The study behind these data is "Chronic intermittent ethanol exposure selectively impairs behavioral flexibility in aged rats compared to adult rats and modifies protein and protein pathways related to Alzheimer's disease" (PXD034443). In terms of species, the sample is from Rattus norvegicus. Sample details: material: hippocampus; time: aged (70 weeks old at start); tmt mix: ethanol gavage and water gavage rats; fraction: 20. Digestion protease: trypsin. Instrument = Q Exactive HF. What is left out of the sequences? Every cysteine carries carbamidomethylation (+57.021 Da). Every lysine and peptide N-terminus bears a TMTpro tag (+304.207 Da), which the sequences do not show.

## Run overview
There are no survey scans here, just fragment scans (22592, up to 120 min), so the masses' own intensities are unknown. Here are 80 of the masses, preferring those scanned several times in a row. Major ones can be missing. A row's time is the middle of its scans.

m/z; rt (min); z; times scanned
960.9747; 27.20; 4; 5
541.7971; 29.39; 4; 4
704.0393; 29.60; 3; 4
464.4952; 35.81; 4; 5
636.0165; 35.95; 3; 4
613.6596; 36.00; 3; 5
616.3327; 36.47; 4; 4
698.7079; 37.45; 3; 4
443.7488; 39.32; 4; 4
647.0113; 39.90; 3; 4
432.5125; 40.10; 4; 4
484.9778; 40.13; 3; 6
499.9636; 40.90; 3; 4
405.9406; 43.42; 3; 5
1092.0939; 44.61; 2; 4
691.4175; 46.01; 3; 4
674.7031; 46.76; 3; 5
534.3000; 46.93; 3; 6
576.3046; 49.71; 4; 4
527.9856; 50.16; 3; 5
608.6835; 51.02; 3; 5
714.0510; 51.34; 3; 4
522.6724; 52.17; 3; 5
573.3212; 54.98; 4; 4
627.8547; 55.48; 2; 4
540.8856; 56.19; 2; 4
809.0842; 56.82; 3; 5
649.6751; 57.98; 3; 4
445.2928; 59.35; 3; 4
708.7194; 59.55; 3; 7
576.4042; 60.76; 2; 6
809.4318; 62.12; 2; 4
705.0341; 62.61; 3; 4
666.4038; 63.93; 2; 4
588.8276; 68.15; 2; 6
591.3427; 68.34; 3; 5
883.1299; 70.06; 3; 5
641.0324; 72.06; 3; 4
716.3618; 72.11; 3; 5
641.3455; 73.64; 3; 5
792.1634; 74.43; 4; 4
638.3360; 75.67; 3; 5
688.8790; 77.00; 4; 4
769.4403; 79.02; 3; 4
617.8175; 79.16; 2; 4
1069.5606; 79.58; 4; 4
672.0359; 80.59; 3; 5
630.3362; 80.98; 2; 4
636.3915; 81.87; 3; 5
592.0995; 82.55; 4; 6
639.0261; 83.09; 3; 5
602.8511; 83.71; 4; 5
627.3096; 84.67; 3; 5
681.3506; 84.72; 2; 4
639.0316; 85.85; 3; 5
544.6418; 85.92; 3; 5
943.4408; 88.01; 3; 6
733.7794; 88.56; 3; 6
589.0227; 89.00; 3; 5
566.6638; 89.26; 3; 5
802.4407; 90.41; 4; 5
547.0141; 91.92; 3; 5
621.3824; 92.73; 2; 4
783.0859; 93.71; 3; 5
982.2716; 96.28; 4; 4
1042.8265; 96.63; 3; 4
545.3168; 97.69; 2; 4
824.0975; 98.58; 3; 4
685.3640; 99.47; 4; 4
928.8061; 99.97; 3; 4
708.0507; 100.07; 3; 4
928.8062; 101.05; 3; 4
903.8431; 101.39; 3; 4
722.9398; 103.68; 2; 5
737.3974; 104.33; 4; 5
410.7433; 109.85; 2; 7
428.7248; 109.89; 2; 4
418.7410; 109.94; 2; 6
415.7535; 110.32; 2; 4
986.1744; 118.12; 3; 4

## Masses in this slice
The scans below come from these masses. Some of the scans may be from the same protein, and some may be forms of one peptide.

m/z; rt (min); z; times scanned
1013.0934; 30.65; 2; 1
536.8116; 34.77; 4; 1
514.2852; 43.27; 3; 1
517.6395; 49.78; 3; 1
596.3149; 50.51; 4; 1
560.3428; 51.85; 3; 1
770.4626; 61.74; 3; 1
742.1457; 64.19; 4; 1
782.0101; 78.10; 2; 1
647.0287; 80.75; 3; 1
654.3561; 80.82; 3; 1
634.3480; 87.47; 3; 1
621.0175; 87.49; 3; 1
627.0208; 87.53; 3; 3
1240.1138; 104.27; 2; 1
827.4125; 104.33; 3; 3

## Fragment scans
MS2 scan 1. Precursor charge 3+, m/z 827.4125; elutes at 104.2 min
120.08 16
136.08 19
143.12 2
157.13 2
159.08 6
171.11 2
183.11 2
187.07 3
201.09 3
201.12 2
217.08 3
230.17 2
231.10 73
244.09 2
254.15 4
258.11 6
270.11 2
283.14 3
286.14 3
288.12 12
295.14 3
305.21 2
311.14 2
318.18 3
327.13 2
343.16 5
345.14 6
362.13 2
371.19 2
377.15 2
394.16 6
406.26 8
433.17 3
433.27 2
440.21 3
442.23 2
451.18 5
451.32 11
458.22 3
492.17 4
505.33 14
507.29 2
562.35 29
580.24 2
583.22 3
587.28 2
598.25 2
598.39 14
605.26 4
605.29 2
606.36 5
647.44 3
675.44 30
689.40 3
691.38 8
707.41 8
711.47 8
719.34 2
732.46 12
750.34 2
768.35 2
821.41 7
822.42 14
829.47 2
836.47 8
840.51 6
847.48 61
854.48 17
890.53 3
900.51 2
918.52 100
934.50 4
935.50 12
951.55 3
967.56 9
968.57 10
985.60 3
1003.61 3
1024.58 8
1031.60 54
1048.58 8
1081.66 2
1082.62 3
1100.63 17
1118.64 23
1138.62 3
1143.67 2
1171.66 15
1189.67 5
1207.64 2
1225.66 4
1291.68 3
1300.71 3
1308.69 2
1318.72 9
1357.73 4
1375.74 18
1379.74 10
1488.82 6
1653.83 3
Match: TVGLGDAISAEGLFYSEAYPD as its M+1 isotope
How sure: very strong
From: ADP-dependent glucokinase (Adpgk, G3V784)
Interpreted peaks:
immonium F: 120.08
immonium Y: 136.08
internal GL-CO: 143.12
internal SA: 159.08
internal GL: 171.11
internal IS-H2O: 183.11
internal DA: 187.07
internal AE: 201.09
internal IS: 201.12
internal SE: 217.08
y2: 231.10
internal GDA: 244.09
internal AEG: 258.11
internal SAE-H2O: 270.11
internal FY-CO: 283.14
internal LGD: 286.14
internal SAE: 288.12
whole tag: 305.21
internal FY: 311.14
internal GLF: 318.18
internal GLGD: 343.16
internal SAEG: 345.14
internal AEGL: 371.19
y3: 394.16
b1: 406.26
internal YSEA: 451.18
b2: 505.33
b3: 562.35
a4: 647.44
b4: 675.44
b5: 732.46
b6-H2O: 829.47
b6: 847.48
a7: 890.53
b7-H2O: 900.51
b7: 918.52
a8: 1003.61
b8: 1031.60
b9-H2O: 1100.63
b9: 1118.64
b10-H2O: 1171.66
b10: 1189.67
b11-H2O: 1300.71
b11: 1318.72
b12-H2O: 1357.73
b12: 1375.74
b13: 1488.82

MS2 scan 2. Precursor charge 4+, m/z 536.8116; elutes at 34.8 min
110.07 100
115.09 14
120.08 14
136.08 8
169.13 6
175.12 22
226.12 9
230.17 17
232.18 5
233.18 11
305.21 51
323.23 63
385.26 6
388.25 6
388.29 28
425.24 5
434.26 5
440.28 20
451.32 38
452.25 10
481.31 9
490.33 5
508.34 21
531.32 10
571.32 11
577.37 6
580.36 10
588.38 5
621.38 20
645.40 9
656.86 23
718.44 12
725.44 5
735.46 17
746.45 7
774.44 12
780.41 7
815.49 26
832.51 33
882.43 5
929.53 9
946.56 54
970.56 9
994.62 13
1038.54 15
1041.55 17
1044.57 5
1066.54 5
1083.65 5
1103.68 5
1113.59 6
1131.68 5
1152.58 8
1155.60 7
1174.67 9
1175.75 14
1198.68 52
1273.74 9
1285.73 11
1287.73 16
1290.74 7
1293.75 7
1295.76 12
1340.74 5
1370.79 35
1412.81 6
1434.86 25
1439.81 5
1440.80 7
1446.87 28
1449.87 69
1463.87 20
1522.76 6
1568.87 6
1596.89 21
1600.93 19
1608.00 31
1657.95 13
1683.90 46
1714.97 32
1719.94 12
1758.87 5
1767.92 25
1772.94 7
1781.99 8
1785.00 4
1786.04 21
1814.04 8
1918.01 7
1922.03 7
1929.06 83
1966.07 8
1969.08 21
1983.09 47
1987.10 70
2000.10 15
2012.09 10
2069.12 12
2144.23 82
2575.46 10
Match: SRPEPVLDNPPPRPIR
How sure: very strong
From: Galactose-3-O-sulfotransferase 3 (Gal3st3, F7F952)
Interpreted peaks:
y1: 175.12
whole tag: 305.21
y3: 385.26
internal PVLD: 425.24
b2-NH3: 531.32
y5-NH3: 621.38
b3: 645.40
b9++: 656.86
y6-NH3: 718.44
y6: 735.46
a4: 746.45
b4: 774.44
y7-NH3: 815.49
y7: 832.51
y8-NH3: 929.53
y8: 946.56
b6: 970.56
b7: 1083.65
y10: 1174.67
b8: 1198.68
y11: 1273.74
y12: 1370.79
y14: 1596.89
p: 2144.23

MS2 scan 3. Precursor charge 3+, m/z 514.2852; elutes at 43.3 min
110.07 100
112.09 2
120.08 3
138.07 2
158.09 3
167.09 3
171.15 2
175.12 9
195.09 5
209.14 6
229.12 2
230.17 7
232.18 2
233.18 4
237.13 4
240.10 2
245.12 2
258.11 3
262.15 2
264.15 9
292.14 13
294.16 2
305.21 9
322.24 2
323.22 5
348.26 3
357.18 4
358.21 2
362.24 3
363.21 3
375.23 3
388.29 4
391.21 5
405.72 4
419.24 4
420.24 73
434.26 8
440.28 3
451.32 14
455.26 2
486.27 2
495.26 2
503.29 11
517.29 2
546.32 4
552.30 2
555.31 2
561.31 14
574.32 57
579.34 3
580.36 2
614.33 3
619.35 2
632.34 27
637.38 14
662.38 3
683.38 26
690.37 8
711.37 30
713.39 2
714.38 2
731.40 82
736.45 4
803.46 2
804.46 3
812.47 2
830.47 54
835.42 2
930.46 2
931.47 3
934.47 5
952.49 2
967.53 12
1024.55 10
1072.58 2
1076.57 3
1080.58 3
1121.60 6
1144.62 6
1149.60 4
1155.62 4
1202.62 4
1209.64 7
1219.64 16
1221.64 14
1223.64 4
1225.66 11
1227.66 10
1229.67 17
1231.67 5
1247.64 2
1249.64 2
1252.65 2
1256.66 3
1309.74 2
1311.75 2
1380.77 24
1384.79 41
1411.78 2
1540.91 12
Match: DPGHVVEQLSR
How sure: very strong
From: Neuronal pentraxin-2 (Nptx2, P97738)
Interpreted peaks:
immonium H: 110.07
immonium R-NH3: 112.09
y1-NH3: 158.09
internal GH-CO: 167.09
y1: 175.12
internal GH: 195.09
internal HV-CO: 209.14
internal VE: 229.12
internal HV: 237.13
y2-NH3: 245.12
y2: 262.15
internal PGH: 292.14
internal GHV: 294.16
whole tag: 305.21
internal VEQ: 357.18
y3-NH3: 358.21
y3: 375.23
internal PGHV: 391.21
b5++: 405.72
b1: 420.24
b6++: 455.26
y4-NH3: 486.27
y4: 503.29
b2: 517.29
a3: 546.32
y10-H2O++: 552.30
y10++: 561.31
b3: 574.32
y5-H2O: 614.33
y5: 632.34
a4: 683.38
b4: 711.37
y6-H2O: 713.39
y6-NH3: 714.38
y6: 731.40
y7-H2O: 812.47
y7: 830.47
y8: 967.53
y9: 1024.55
y10: 1121.60

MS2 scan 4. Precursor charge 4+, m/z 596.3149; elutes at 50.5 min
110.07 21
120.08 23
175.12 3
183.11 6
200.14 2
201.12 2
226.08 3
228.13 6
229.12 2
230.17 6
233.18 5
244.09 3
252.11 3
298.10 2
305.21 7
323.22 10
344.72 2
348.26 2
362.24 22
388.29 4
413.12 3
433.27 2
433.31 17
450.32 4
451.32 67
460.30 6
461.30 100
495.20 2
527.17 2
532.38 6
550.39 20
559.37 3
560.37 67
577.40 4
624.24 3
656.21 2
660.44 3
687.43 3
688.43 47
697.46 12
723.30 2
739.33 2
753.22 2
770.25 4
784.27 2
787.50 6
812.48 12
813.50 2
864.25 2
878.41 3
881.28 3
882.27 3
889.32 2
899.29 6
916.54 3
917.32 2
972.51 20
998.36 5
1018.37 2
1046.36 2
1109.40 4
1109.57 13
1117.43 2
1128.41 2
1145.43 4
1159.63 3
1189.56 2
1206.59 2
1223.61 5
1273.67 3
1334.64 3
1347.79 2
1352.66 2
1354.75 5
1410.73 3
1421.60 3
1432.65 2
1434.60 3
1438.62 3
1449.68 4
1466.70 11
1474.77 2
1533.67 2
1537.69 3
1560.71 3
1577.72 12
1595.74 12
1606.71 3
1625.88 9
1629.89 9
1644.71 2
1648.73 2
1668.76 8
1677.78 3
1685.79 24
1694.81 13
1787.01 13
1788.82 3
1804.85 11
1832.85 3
Match: GVVQVENENHCDFVK
How sure: very strong
From: Septin-11 (Septin11, B3GNI6) (or a close relative)
Interpreted peaks:
immonium H: 110.07
immonium F: 120.08
internal VQ-CO: 200.14
internal VE-CO: 201.12
internal EN-H2O: 226.08
internal VQ: 228.13
internal VE: 229.12
internal EN: 244.09
internal NH: 252.11
internal HC: 298.10
whole tag: 305.21
b1: 362.24
internal HCD: 413.12
a2: 433.31
y1: 451.32
b2: 461.30
internal NENH: 495.20
internal NHCD: 527.17
a3: 532.38
y2: 550.39
b3: 560.37
a4: 660.44
b4: 688.43
y3: 697.46
b5: 787.50
y4: 812.48
b6: 916.54
y5: 972.51
y6: 1109.57
b8: 1159.63
y7-NH3: 1206.59
y7: 1223.61
b9: 1273.67
y8-H2O: 1334.64
y8: 1352.66
b10: 1410.73
y9-NH3: 1449.68
y9: 1466.70
y10-H2O: 1577.72
y10: 1595.74
b12-NH3: 1668.76
y11-NH3: 1677.78
b12: 1685.79
y11: 1694.81
y12-H2O: 1804.85
b13: 1832.85

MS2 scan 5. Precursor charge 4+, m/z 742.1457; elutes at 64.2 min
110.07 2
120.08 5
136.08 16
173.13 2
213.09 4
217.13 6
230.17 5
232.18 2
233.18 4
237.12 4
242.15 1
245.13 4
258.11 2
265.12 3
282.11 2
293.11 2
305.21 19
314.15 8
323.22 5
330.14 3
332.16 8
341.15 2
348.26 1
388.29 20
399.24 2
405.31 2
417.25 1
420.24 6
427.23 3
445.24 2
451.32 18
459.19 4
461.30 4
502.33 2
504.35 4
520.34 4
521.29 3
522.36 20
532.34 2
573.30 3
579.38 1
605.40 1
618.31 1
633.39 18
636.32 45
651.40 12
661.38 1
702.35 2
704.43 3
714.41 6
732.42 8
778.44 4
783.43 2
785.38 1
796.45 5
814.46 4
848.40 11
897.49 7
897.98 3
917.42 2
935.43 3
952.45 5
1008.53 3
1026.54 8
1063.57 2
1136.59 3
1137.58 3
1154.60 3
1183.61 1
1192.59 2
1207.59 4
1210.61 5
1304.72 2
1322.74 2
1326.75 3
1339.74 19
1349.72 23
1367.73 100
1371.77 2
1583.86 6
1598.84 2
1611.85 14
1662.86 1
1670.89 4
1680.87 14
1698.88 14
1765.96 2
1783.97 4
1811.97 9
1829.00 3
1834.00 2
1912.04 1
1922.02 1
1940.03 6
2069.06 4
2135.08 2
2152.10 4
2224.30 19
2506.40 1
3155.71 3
Match: not identified

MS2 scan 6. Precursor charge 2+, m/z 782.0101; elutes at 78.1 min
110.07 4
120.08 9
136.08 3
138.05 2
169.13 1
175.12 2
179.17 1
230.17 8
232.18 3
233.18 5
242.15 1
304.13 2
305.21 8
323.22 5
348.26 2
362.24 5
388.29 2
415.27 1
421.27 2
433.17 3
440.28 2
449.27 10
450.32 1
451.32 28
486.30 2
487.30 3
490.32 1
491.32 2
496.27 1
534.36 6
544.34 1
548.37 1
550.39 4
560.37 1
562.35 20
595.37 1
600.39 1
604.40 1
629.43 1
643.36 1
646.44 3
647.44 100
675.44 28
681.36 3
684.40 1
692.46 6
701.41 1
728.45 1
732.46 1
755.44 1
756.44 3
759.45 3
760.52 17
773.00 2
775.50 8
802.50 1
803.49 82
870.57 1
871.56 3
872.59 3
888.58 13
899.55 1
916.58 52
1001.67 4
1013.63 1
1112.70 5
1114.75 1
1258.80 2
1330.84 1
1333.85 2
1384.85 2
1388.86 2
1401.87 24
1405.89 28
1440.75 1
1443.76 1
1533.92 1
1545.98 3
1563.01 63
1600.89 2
Match: GSLLQIPVK
How sure: very strong
From: Sodium bicarbonate cotransporter 3 (Slc4a7, Q9R1N3)
Interpreted peaks:
internal LQ: 242.15
whole tag: 305.21
b1: 362.24
a2: 421.27
b2: 449.27
y1: 451.32
a3: 534.36
b3-H2O: 544.34
y2: 550.39
b3: 562.35
y3-H2O: 629.43
y3: 647.44
b4: 675.44
y4: 760.52
p-H2O++: 773.00
a5: 775.50
b5: 803.49
y5-NH3: 871.56
y5: 888.58
b6-NH3: 899.55
b6: 916.58
y6: 1001.67
b7: 1013.63
b8: 1112.70
y7: 1114.75
p: 1563.01

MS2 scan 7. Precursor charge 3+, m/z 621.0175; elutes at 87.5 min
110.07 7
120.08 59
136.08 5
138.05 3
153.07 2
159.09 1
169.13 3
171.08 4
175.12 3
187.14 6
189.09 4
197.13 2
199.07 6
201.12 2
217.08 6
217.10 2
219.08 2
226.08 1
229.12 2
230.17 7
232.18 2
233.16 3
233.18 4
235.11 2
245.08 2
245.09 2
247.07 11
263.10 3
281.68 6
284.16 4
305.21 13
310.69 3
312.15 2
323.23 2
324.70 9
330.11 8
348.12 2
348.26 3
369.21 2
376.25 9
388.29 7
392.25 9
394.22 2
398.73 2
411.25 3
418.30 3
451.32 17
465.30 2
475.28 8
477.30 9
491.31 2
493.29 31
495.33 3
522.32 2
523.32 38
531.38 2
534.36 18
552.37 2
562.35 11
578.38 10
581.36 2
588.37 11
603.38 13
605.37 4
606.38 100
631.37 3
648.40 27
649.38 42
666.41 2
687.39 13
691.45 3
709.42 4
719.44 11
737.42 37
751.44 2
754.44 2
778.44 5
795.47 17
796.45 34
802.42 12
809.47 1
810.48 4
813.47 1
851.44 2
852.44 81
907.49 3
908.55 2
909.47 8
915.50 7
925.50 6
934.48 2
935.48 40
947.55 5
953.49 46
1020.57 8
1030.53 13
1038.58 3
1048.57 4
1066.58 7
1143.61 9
Match: no peptide assigned

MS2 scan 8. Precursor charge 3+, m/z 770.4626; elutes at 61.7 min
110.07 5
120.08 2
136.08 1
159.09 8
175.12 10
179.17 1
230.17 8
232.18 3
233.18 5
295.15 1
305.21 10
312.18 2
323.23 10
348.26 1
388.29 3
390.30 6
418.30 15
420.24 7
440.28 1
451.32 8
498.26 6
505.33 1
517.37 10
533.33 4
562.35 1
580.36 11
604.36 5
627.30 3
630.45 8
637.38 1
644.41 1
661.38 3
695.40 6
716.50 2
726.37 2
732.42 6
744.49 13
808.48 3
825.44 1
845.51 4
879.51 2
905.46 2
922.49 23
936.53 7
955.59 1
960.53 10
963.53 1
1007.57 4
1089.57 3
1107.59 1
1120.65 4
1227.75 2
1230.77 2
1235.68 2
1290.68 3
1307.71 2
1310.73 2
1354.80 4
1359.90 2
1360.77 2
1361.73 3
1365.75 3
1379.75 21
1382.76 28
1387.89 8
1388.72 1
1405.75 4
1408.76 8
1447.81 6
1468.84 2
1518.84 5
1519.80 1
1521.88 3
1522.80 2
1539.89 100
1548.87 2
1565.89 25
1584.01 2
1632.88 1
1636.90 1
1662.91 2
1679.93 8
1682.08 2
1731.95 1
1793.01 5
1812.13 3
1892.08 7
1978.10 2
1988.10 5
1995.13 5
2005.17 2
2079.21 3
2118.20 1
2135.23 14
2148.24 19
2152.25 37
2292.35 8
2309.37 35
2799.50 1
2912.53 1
Match: IVLNPNKPVVEWHR
How sure: very strong
From: ADP-dependent glucokinase (Adpgk, G3V784)
Interpreted peaks:
immonium H: 110.07
immonium W: 159.09
y1: 175.12
y2-NH3: 295.15
whole tag: 305.21
y2: 312.18
a1: 390.30
b1: 418.30
y3: 498.26
b2: 517.37
y4: 627.30
b3: 630.45
internal PNK: 644.41
a4: 716.50
y5: 726.37
b4: 744.49
y6: 825.44
y7-NH3: 905.46
y7: 922.49
b6: 955.59
y8: 1354.80
a7: 1359.90
b7: 1387.89
y9: 1468.84
y10-NH3: 1548.87
y10: 1565.89
b9: 1584.01
y11-NH3: 1662.91
y11: 1679.93
y12: 1793.01
b11: 1812.13
y13: 1892.08
p: 2309.37

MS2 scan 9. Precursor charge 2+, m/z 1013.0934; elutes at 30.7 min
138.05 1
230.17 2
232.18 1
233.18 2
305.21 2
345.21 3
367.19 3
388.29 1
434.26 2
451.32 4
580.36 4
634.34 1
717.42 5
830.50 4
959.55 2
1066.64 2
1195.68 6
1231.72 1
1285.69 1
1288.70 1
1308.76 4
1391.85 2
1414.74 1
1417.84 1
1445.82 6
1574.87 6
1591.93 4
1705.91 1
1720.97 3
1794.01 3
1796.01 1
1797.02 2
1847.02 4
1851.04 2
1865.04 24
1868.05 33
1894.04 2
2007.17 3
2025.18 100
Match: EAEKELHEK
How sure: very strong
From: Septin-11 (Septin11, B3GNI6)
Interpreted peaks:
whole tag: 305.21
b1: 434.26
y1: 451.32
y2: 580.36
b3: 634.34
y3: 717.42
y4: 830.50
y5: 959.55
b4: 1066.64
b5: 1195.68
b6: 1308.76
y6: 1391.85
b7: 1445.82
b8: 1574.87
y8: 1591.93
p: 2025.18

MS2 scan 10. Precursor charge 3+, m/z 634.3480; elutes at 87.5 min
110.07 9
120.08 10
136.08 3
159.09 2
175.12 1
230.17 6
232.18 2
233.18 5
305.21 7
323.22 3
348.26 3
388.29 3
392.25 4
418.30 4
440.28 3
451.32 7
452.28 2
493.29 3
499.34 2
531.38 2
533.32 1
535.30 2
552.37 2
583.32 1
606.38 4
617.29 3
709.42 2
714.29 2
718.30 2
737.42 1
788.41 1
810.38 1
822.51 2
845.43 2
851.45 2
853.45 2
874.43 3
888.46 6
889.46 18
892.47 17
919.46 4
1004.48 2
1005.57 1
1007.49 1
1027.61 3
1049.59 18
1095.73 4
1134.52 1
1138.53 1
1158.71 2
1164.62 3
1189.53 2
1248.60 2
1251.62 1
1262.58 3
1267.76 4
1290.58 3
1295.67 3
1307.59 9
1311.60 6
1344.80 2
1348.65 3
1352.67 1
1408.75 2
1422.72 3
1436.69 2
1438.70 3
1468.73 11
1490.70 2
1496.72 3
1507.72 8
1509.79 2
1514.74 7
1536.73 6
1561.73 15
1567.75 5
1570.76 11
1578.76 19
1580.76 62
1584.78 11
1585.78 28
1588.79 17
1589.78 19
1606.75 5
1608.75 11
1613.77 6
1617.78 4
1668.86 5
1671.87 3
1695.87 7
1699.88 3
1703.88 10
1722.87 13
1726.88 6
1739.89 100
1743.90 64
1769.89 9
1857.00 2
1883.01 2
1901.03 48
Match: STLMDTLFNTK with a sodium ion in place of a proton (+21.982 Da); the site is not settled
How sure: weak
From: Septin-11 (Septin11, B3GNI6), if the peptide is right
Interpreted peaks:
immonium F: 120.08
whole tag: 305.21
b1: 392.25
y1: 451.32
b2: 493.29
y2: 552.37
b3: 606.38
a4: 709.42
b4: 737.42
b5: 874.43
y6: 1027.61
y7: 1164.62
y8: 1295.67
y9: 1408.75
y10: 1509.79
p: 1901.03

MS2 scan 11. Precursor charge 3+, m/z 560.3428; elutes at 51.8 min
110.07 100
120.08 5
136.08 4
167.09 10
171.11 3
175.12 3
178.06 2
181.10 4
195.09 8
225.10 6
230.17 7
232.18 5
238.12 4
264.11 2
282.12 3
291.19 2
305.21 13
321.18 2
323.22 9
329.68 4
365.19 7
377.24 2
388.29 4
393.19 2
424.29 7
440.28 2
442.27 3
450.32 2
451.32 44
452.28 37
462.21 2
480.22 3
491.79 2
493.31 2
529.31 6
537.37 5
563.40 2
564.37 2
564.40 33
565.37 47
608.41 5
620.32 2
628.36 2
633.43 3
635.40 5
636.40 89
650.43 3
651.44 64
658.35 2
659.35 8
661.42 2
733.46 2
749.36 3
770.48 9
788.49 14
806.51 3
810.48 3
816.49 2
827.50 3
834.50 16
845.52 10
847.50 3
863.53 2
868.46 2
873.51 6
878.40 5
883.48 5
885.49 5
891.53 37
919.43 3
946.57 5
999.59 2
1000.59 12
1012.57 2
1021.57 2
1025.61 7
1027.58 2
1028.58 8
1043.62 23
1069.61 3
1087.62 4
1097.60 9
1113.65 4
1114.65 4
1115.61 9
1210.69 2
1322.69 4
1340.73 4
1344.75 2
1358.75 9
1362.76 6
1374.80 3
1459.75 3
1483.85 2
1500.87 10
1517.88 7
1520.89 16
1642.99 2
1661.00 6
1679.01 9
Match: FIAPTGHSLK
How sure: very strong
From: Septin-11 (Septin11, B3GNI6)
Interpreted peaks:
immonium H: 110.07
immonium F: 120.08
internal GH-CO: 167.09
internal GH: 195.09
internal HS: 225.10
internal GHS-H2O: 264.11
internal GHS: 282.12
whole tag: 305.21
internal PTGH: 393.19
a1: 424.29
y1: 451.32
b1: 452.28
internal PTGHS: 480.22
a2: 537.37
y2: 564.40
b2: 565.37
a3: 608.41
y3-H2O: 633.43
b3: 636.40
y3: 651.44
b4: 733.46
y4-H2O: 770.48
y4: 788.49
a5: 806.51
b5-H2O: 816.49
y5-H2O: 827.50
b5: 834.50
y5: 845.52
a6: 863.53
b6-H2O: 873.51
b6: 891.53
y6: 946.57
a7: 1000.59
y7-H2O: 1025.61
b7: 1028.58
y7: 1043.62
a8: 1087.62
b8-H2O: 1097.60
y8: 1114.65
b8: 1115.61
b9-H2O: 1210.69
p: 1679.01

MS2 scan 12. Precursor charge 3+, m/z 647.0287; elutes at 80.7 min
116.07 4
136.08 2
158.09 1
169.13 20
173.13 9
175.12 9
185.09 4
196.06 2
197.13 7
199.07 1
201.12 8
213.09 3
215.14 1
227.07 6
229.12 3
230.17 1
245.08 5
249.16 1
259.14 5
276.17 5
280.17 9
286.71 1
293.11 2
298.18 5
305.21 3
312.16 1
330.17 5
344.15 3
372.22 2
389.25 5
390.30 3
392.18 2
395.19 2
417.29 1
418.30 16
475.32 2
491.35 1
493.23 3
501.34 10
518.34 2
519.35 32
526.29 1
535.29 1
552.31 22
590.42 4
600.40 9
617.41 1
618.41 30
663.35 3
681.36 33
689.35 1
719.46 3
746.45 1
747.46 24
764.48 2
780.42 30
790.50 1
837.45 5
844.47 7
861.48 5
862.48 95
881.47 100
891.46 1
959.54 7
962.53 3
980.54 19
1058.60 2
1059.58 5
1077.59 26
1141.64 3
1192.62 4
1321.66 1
Match: LTVEDPVTVEYITR
How sure: very strong
From: a variant or close relative of Proteasome subunit alpha type-7 (Psma7, P48004)
Interpreted peaks:
immonium Y: 136.08
y1-NH3: 158.09
internal PV-CO: 169.13
internal TV-CO: 173.13
y1: 175.12
internal DP-CO: 185.09
internal PV: 197.13
internal TV: 201.12
internal DP: 213.09
internal IT: 215.14
internal ED-H2O: 227.07
internal VE: 229.12
internal ED: 245.08
y2-NH3: 259.14
y2: 276.17
internal PVT-H2O: 280.17
internal EY: 293.11
internal PVT: 298.18
whole tag: 305.21
internal DPV: 312.16
internal TVE: 330.17
internal VED: 344.15
y3-NH3: 372.22
y3: 389.25
a1: 390.30
internal VEY: 392.18
b1: 418.30
a2: 491.35
internal TVEY: 493.23
b2-H2O: 501.34
b2: 519.35
internal PVTVE: 526.29
y4-NH3: 535.29
y4: 552.31
a3: 590.42
b3-H2O: 600.40
b3: 618.41
y5-H2O: 663.35
y5: 681.36
internal PVTVEY: 689.35
a4: 719.46
b4: 747.46
y6: 780.42
b5-H2O: 844.47
b5: 862.48
y7: 881.47
b6: 959.54
y8-H2O: 962.53
y8: 980.54
b7: 1058.60
y9-H2O: 1059.58
y9: 1077.59
b8-H2O: 1141.64
y10: 1192.62
y11: 1321.66

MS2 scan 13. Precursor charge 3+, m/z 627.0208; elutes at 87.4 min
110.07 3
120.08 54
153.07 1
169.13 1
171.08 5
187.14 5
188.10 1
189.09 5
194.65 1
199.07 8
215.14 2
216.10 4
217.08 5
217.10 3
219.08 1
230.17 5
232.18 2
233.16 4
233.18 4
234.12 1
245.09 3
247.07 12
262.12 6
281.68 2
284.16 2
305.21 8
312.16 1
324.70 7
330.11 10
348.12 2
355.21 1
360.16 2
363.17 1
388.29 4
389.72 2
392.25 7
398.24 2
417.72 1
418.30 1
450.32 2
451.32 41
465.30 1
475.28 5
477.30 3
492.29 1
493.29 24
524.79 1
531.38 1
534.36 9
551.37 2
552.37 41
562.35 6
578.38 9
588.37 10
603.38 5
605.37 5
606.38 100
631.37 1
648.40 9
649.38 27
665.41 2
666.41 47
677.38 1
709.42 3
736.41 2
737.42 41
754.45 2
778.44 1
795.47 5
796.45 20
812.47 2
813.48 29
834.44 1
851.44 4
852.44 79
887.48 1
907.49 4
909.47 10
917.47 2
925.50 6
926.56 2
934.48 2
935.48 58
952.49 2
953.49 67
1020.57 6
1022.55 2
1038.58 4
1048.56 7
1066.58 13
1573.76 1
Match: STLMDTLFNTK
How sure: very strong
From: Septin-11 (Septin11, B3GNI6)
Interpreted peaks:
immonium F: 120.08
internal TL-CO: 187.14
internal NT-CO: 188.10
internal DT-CO: 189.09
internal DT-H2O: 199.07
internal TL: 215.14
internal NT: 216.10
internal DT: 217.08
internal MD-CO: 219.08
internal FN-CO: 234.12
internal MD: 247.07
internal FN: 262.12
whole tag: 305.21
y3-H2O++: 324.70
internal MDT-H2O: 330.11
internal MDT: 348.12
internal LMD: 360.16
internal FNT: 363.17
b1: 392.25
y4-H2O++: 398.24
y1: 451.32
a2: 465.30
b2-H2O: 475.28
b2: 493.29
y2-H2O: 534.36
y2: 552.37
a3: 578.38
b3-H2O: 588.37
b3: 606.38
y3-H2O: 648.40
y3-NH3: 649.38
y3: 666.41
a4: 709.42
b4: 737.42
y4-H2O: 795.47
y4-NH3: 796.45
y4: 813.48
b5-H2O: 834.44
b5: 852.44
a6: 925.50
y5: 926.56
b6-H2O: 935.48
b6: 953.49
a7: 1038.58
b7-H2O: 1048.56
b7: 1066.58

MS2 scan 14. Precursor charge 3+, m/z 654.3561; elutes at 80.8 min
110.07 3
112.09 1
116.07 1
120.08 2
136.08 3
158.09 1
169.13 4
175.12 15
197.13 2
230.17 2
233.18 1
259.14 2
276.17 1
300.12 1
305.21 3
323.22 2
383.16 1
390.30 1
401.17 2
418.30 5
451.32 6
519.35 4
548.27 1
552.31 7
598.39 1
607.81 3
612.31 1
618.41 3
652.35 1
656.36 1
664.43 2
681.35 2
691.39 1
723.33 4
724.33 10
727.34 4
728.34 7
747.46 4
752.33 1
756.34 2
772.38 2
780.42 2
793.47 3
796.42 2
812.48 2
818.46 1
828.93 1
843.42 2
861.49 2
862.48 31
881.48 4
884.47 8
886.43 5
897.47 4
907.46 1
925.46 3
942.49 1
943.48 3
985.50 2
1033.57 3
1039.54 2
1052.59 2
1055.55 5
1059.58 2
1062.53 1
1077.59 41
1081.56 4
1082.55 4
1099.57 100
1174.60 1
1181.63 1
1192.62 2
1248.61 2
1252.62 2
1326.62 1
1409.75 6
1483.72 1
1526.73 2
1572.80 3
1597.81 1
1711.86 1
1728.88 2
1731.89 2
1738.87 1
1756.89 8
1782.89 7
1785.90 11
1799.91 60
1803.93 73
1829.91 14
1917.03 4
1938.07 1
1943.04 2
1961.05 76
Relative to scan 12, the neutral mass is about 21.98 Da heavier. Shared peaks include scan 12's b4, y1, y2, y4, y5, y6, y7 and y9. Shifted by that mass: scan 12's b5 to 884.47.
Match: LTVEDPVTVEYITR and a sodium ion in place of a proton (+21.982 Da), position not fixed by the fragments
How sure: strong
From: a variant or close relative of Proteasome subunit alpha type-7 (Psma7, P48004)
Interpreted peaks:
immonium R-NH3: 112.09
immonium Y: 136.08
y1-NH3: 158.09
y1: 175.12
y2-NH3: 259.14
y2: 276.17
whole tag: 305.21
a1: 390.30
b1: 418.30
b2: 519.35
y4: 552.31
y10++: 607.81
b3: 618.41
y5: 681.35
b4: 747.46
y13++: 772.38
y6: 780.42
y7: 881.48
b5: 884.47
y9-H2O: 1059.58
y9: 1077.59
b8: 1181.63
y11-NH3: 1326.62
b10: 1409.75
y13-NH3: 1526.73
b11: 1572.80
p: 1961.05

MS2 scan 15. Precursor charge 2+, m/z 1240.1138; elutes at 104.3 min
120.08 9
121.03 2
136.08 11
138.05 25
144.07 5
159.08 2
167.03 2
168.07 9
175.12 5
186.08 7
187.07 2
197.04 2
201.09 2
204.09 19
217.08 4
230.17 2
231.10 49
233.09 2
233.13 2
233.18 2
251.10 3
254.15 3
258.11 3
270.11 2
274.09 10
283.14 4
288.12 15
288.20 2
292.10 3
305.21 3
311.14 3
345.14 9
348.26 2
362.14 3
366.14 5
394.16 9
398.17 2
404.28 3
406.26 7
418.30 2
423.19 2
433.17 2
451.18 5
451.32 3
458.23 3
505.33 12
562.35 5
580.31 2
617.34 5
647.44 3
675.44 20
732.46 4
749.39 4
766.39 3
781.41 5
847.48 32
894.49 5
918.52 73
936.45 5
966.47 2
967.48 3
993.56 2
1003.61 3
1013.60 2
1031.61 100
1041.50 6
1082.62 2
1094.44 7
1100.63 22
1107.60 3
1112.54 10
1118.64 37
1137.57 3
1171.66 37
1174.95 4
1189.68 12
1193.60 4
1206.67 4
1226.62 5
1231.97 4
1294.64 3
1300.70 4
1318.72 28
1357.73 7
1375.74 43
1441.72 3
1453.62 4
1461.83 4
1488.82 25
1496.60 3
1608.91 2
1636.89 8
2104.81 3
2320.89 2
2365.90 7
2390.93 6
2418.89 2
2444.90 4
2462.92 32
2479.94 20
Match: TVGLGDAISAEGLFYSEAYPD
How sure: very strong
From: ADP-dependent glucokinase (Adpgk, G3V784)
Interpreted peaks:
immonium F: 120.08
immonium Y: 136.08
internal SA: 159.08
internal DA: 187.07
internal AE: 201.09
internal SE: 217.08
y2: 231.10
internal YS-H2O: 233.09
internal YS: 251.10
internal AEG: 258.11
internal SAE-H2O: 270.11
internal FY-CO: 283.14
internal SAE: 288.12
whole tag: 305.21
internal FY: 311.14
internal SAEG: 345.14
y3: 394.16
internal FYS: 398.17
b1: 406.26
internal YSEA: 451.18
b2: 505.33
b3: 562.35
a4: 647.44
b4: 675.44
b5: 732.46
b6: 847.48
b7: 918.52
a8: 1003.61
b8-H2O: 1013.60
b8: 1031.61
b9-H2O: 1100.63
b9: 1118.64
b10-H2O: 1171.66
b10: 1189.68
b11-H2O: 1300.70
b11: 1318.72
b12-H2O: 1357.73
b12: 1375.74
b13: 1488.82

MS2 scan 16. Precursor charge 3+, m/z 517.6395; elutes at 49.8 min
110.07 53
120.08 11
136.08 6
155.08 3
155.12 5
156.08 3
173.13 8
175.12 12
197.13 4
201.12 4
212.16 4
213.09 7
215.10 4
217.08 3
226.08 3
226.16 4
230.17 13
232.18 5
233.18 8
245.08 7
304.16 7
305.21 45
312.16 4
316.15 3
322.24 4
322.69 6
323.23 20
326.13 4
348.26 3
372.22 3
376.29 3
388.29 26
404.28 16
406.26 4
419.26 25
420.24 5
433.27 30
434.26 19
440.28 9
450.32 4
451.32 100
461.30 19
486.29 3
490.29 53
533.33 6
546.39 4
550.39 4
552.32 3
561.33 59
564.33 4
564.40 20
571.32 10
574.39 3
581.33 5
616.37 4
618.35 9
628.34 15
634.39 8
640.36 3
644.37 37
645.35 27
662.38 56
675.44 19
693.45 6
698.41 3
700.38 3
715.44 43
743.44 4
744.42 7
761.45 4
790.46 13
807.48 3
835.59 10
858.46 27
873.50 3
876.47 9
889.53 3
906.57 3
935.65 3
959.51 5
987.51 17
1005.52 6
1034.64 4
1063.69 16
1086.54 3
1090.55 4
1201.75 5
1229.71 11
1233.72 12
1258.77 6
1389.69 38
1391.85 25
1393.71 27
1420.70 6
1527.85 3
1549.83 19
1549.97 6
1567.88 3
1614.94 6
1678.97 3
Match: QPDVNELK
How sure: very strong
From: E3 ubiquitin-protein ligase HERC2 (Herc2, A0A0G2JUC9)
Interpreted peaks:
whole tag: 305.21
internal PDV: 312.16
b1: 433.27
y1: 451.32
y2-H2O: 546.39
y2: 564.40
b3: 645.35
y3-H2O: 675.44
y3: 693.45
b4: 744.42
y4-NH3: 790.46
y4: 807.48
b5: 858.46
y5-NH3: 889.53
a6: 959.51
b6: 987.51

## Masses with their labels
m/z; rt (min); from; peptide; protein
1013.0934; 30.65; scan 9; EAEKELHEK; Septin11
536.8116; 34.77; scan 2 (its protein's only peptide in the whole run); SRPEPVLDNPPPRPIR; Gal3st3 (rests on one peptide)
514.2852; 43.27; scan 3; DPGHVVEQLSR; Nptx2
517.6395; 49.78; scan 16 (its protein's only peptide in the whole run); QPDVNELK; Herc2 (rests on one peptide)
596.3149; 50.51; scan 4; GVVQVENENHCDFVK; Septin11 (or a close relative)
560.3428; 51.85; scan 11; FIAPTGHSLK; Septin11
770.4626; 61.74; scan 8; IVLNPNKPVVEWHR; Adpgk
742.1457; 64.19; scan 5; unknown; -
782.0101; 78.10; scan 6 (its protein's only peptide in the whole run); GSLLQIPVK; Slc4a7 (rests on one peptide)
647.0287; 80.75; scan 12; LTVEDPVTVEYITR; a variant or close relative of Psma7
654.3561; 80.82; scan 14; LTVEDPVTVEYITR with a sodium ion in place of a proton (+21.982 Da) (unlocalised); a variant or close relative of Psma7
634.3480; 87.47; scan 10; STLMDTLFNTK plus a sodium ion in place of a proton (+21.982 Da), site not determined (only a guess); Septin11, if the peptide is right
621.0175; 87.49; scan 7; unknown; -
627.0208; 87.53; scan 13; STLMDTLFNTK; Septin11
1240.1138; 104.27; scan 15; TVGLGDAISAEGLFYSEAYPD; Adpgk
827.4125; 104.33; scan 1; TVGLGDAISAEGLFYSEAYPD as its M+1 isotope; Adpgk

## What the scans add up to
- Scans 1, 8 and 15: 2 peptides of ADP-dependent glucokinase (Adpgk, G3V784). These scans cover residues 444-457 and 476-496 of its 496 residues.
- Scans 4, 9, 11 and 13: 4 peptides of Septin-11 (Septin11, B3GNI6). These scans cover residues 55-65, 153-162, 258-272 and 358-366 of its 431 residues. 1 of the peptides could also come from a close relative. Scan 10 may belong here too.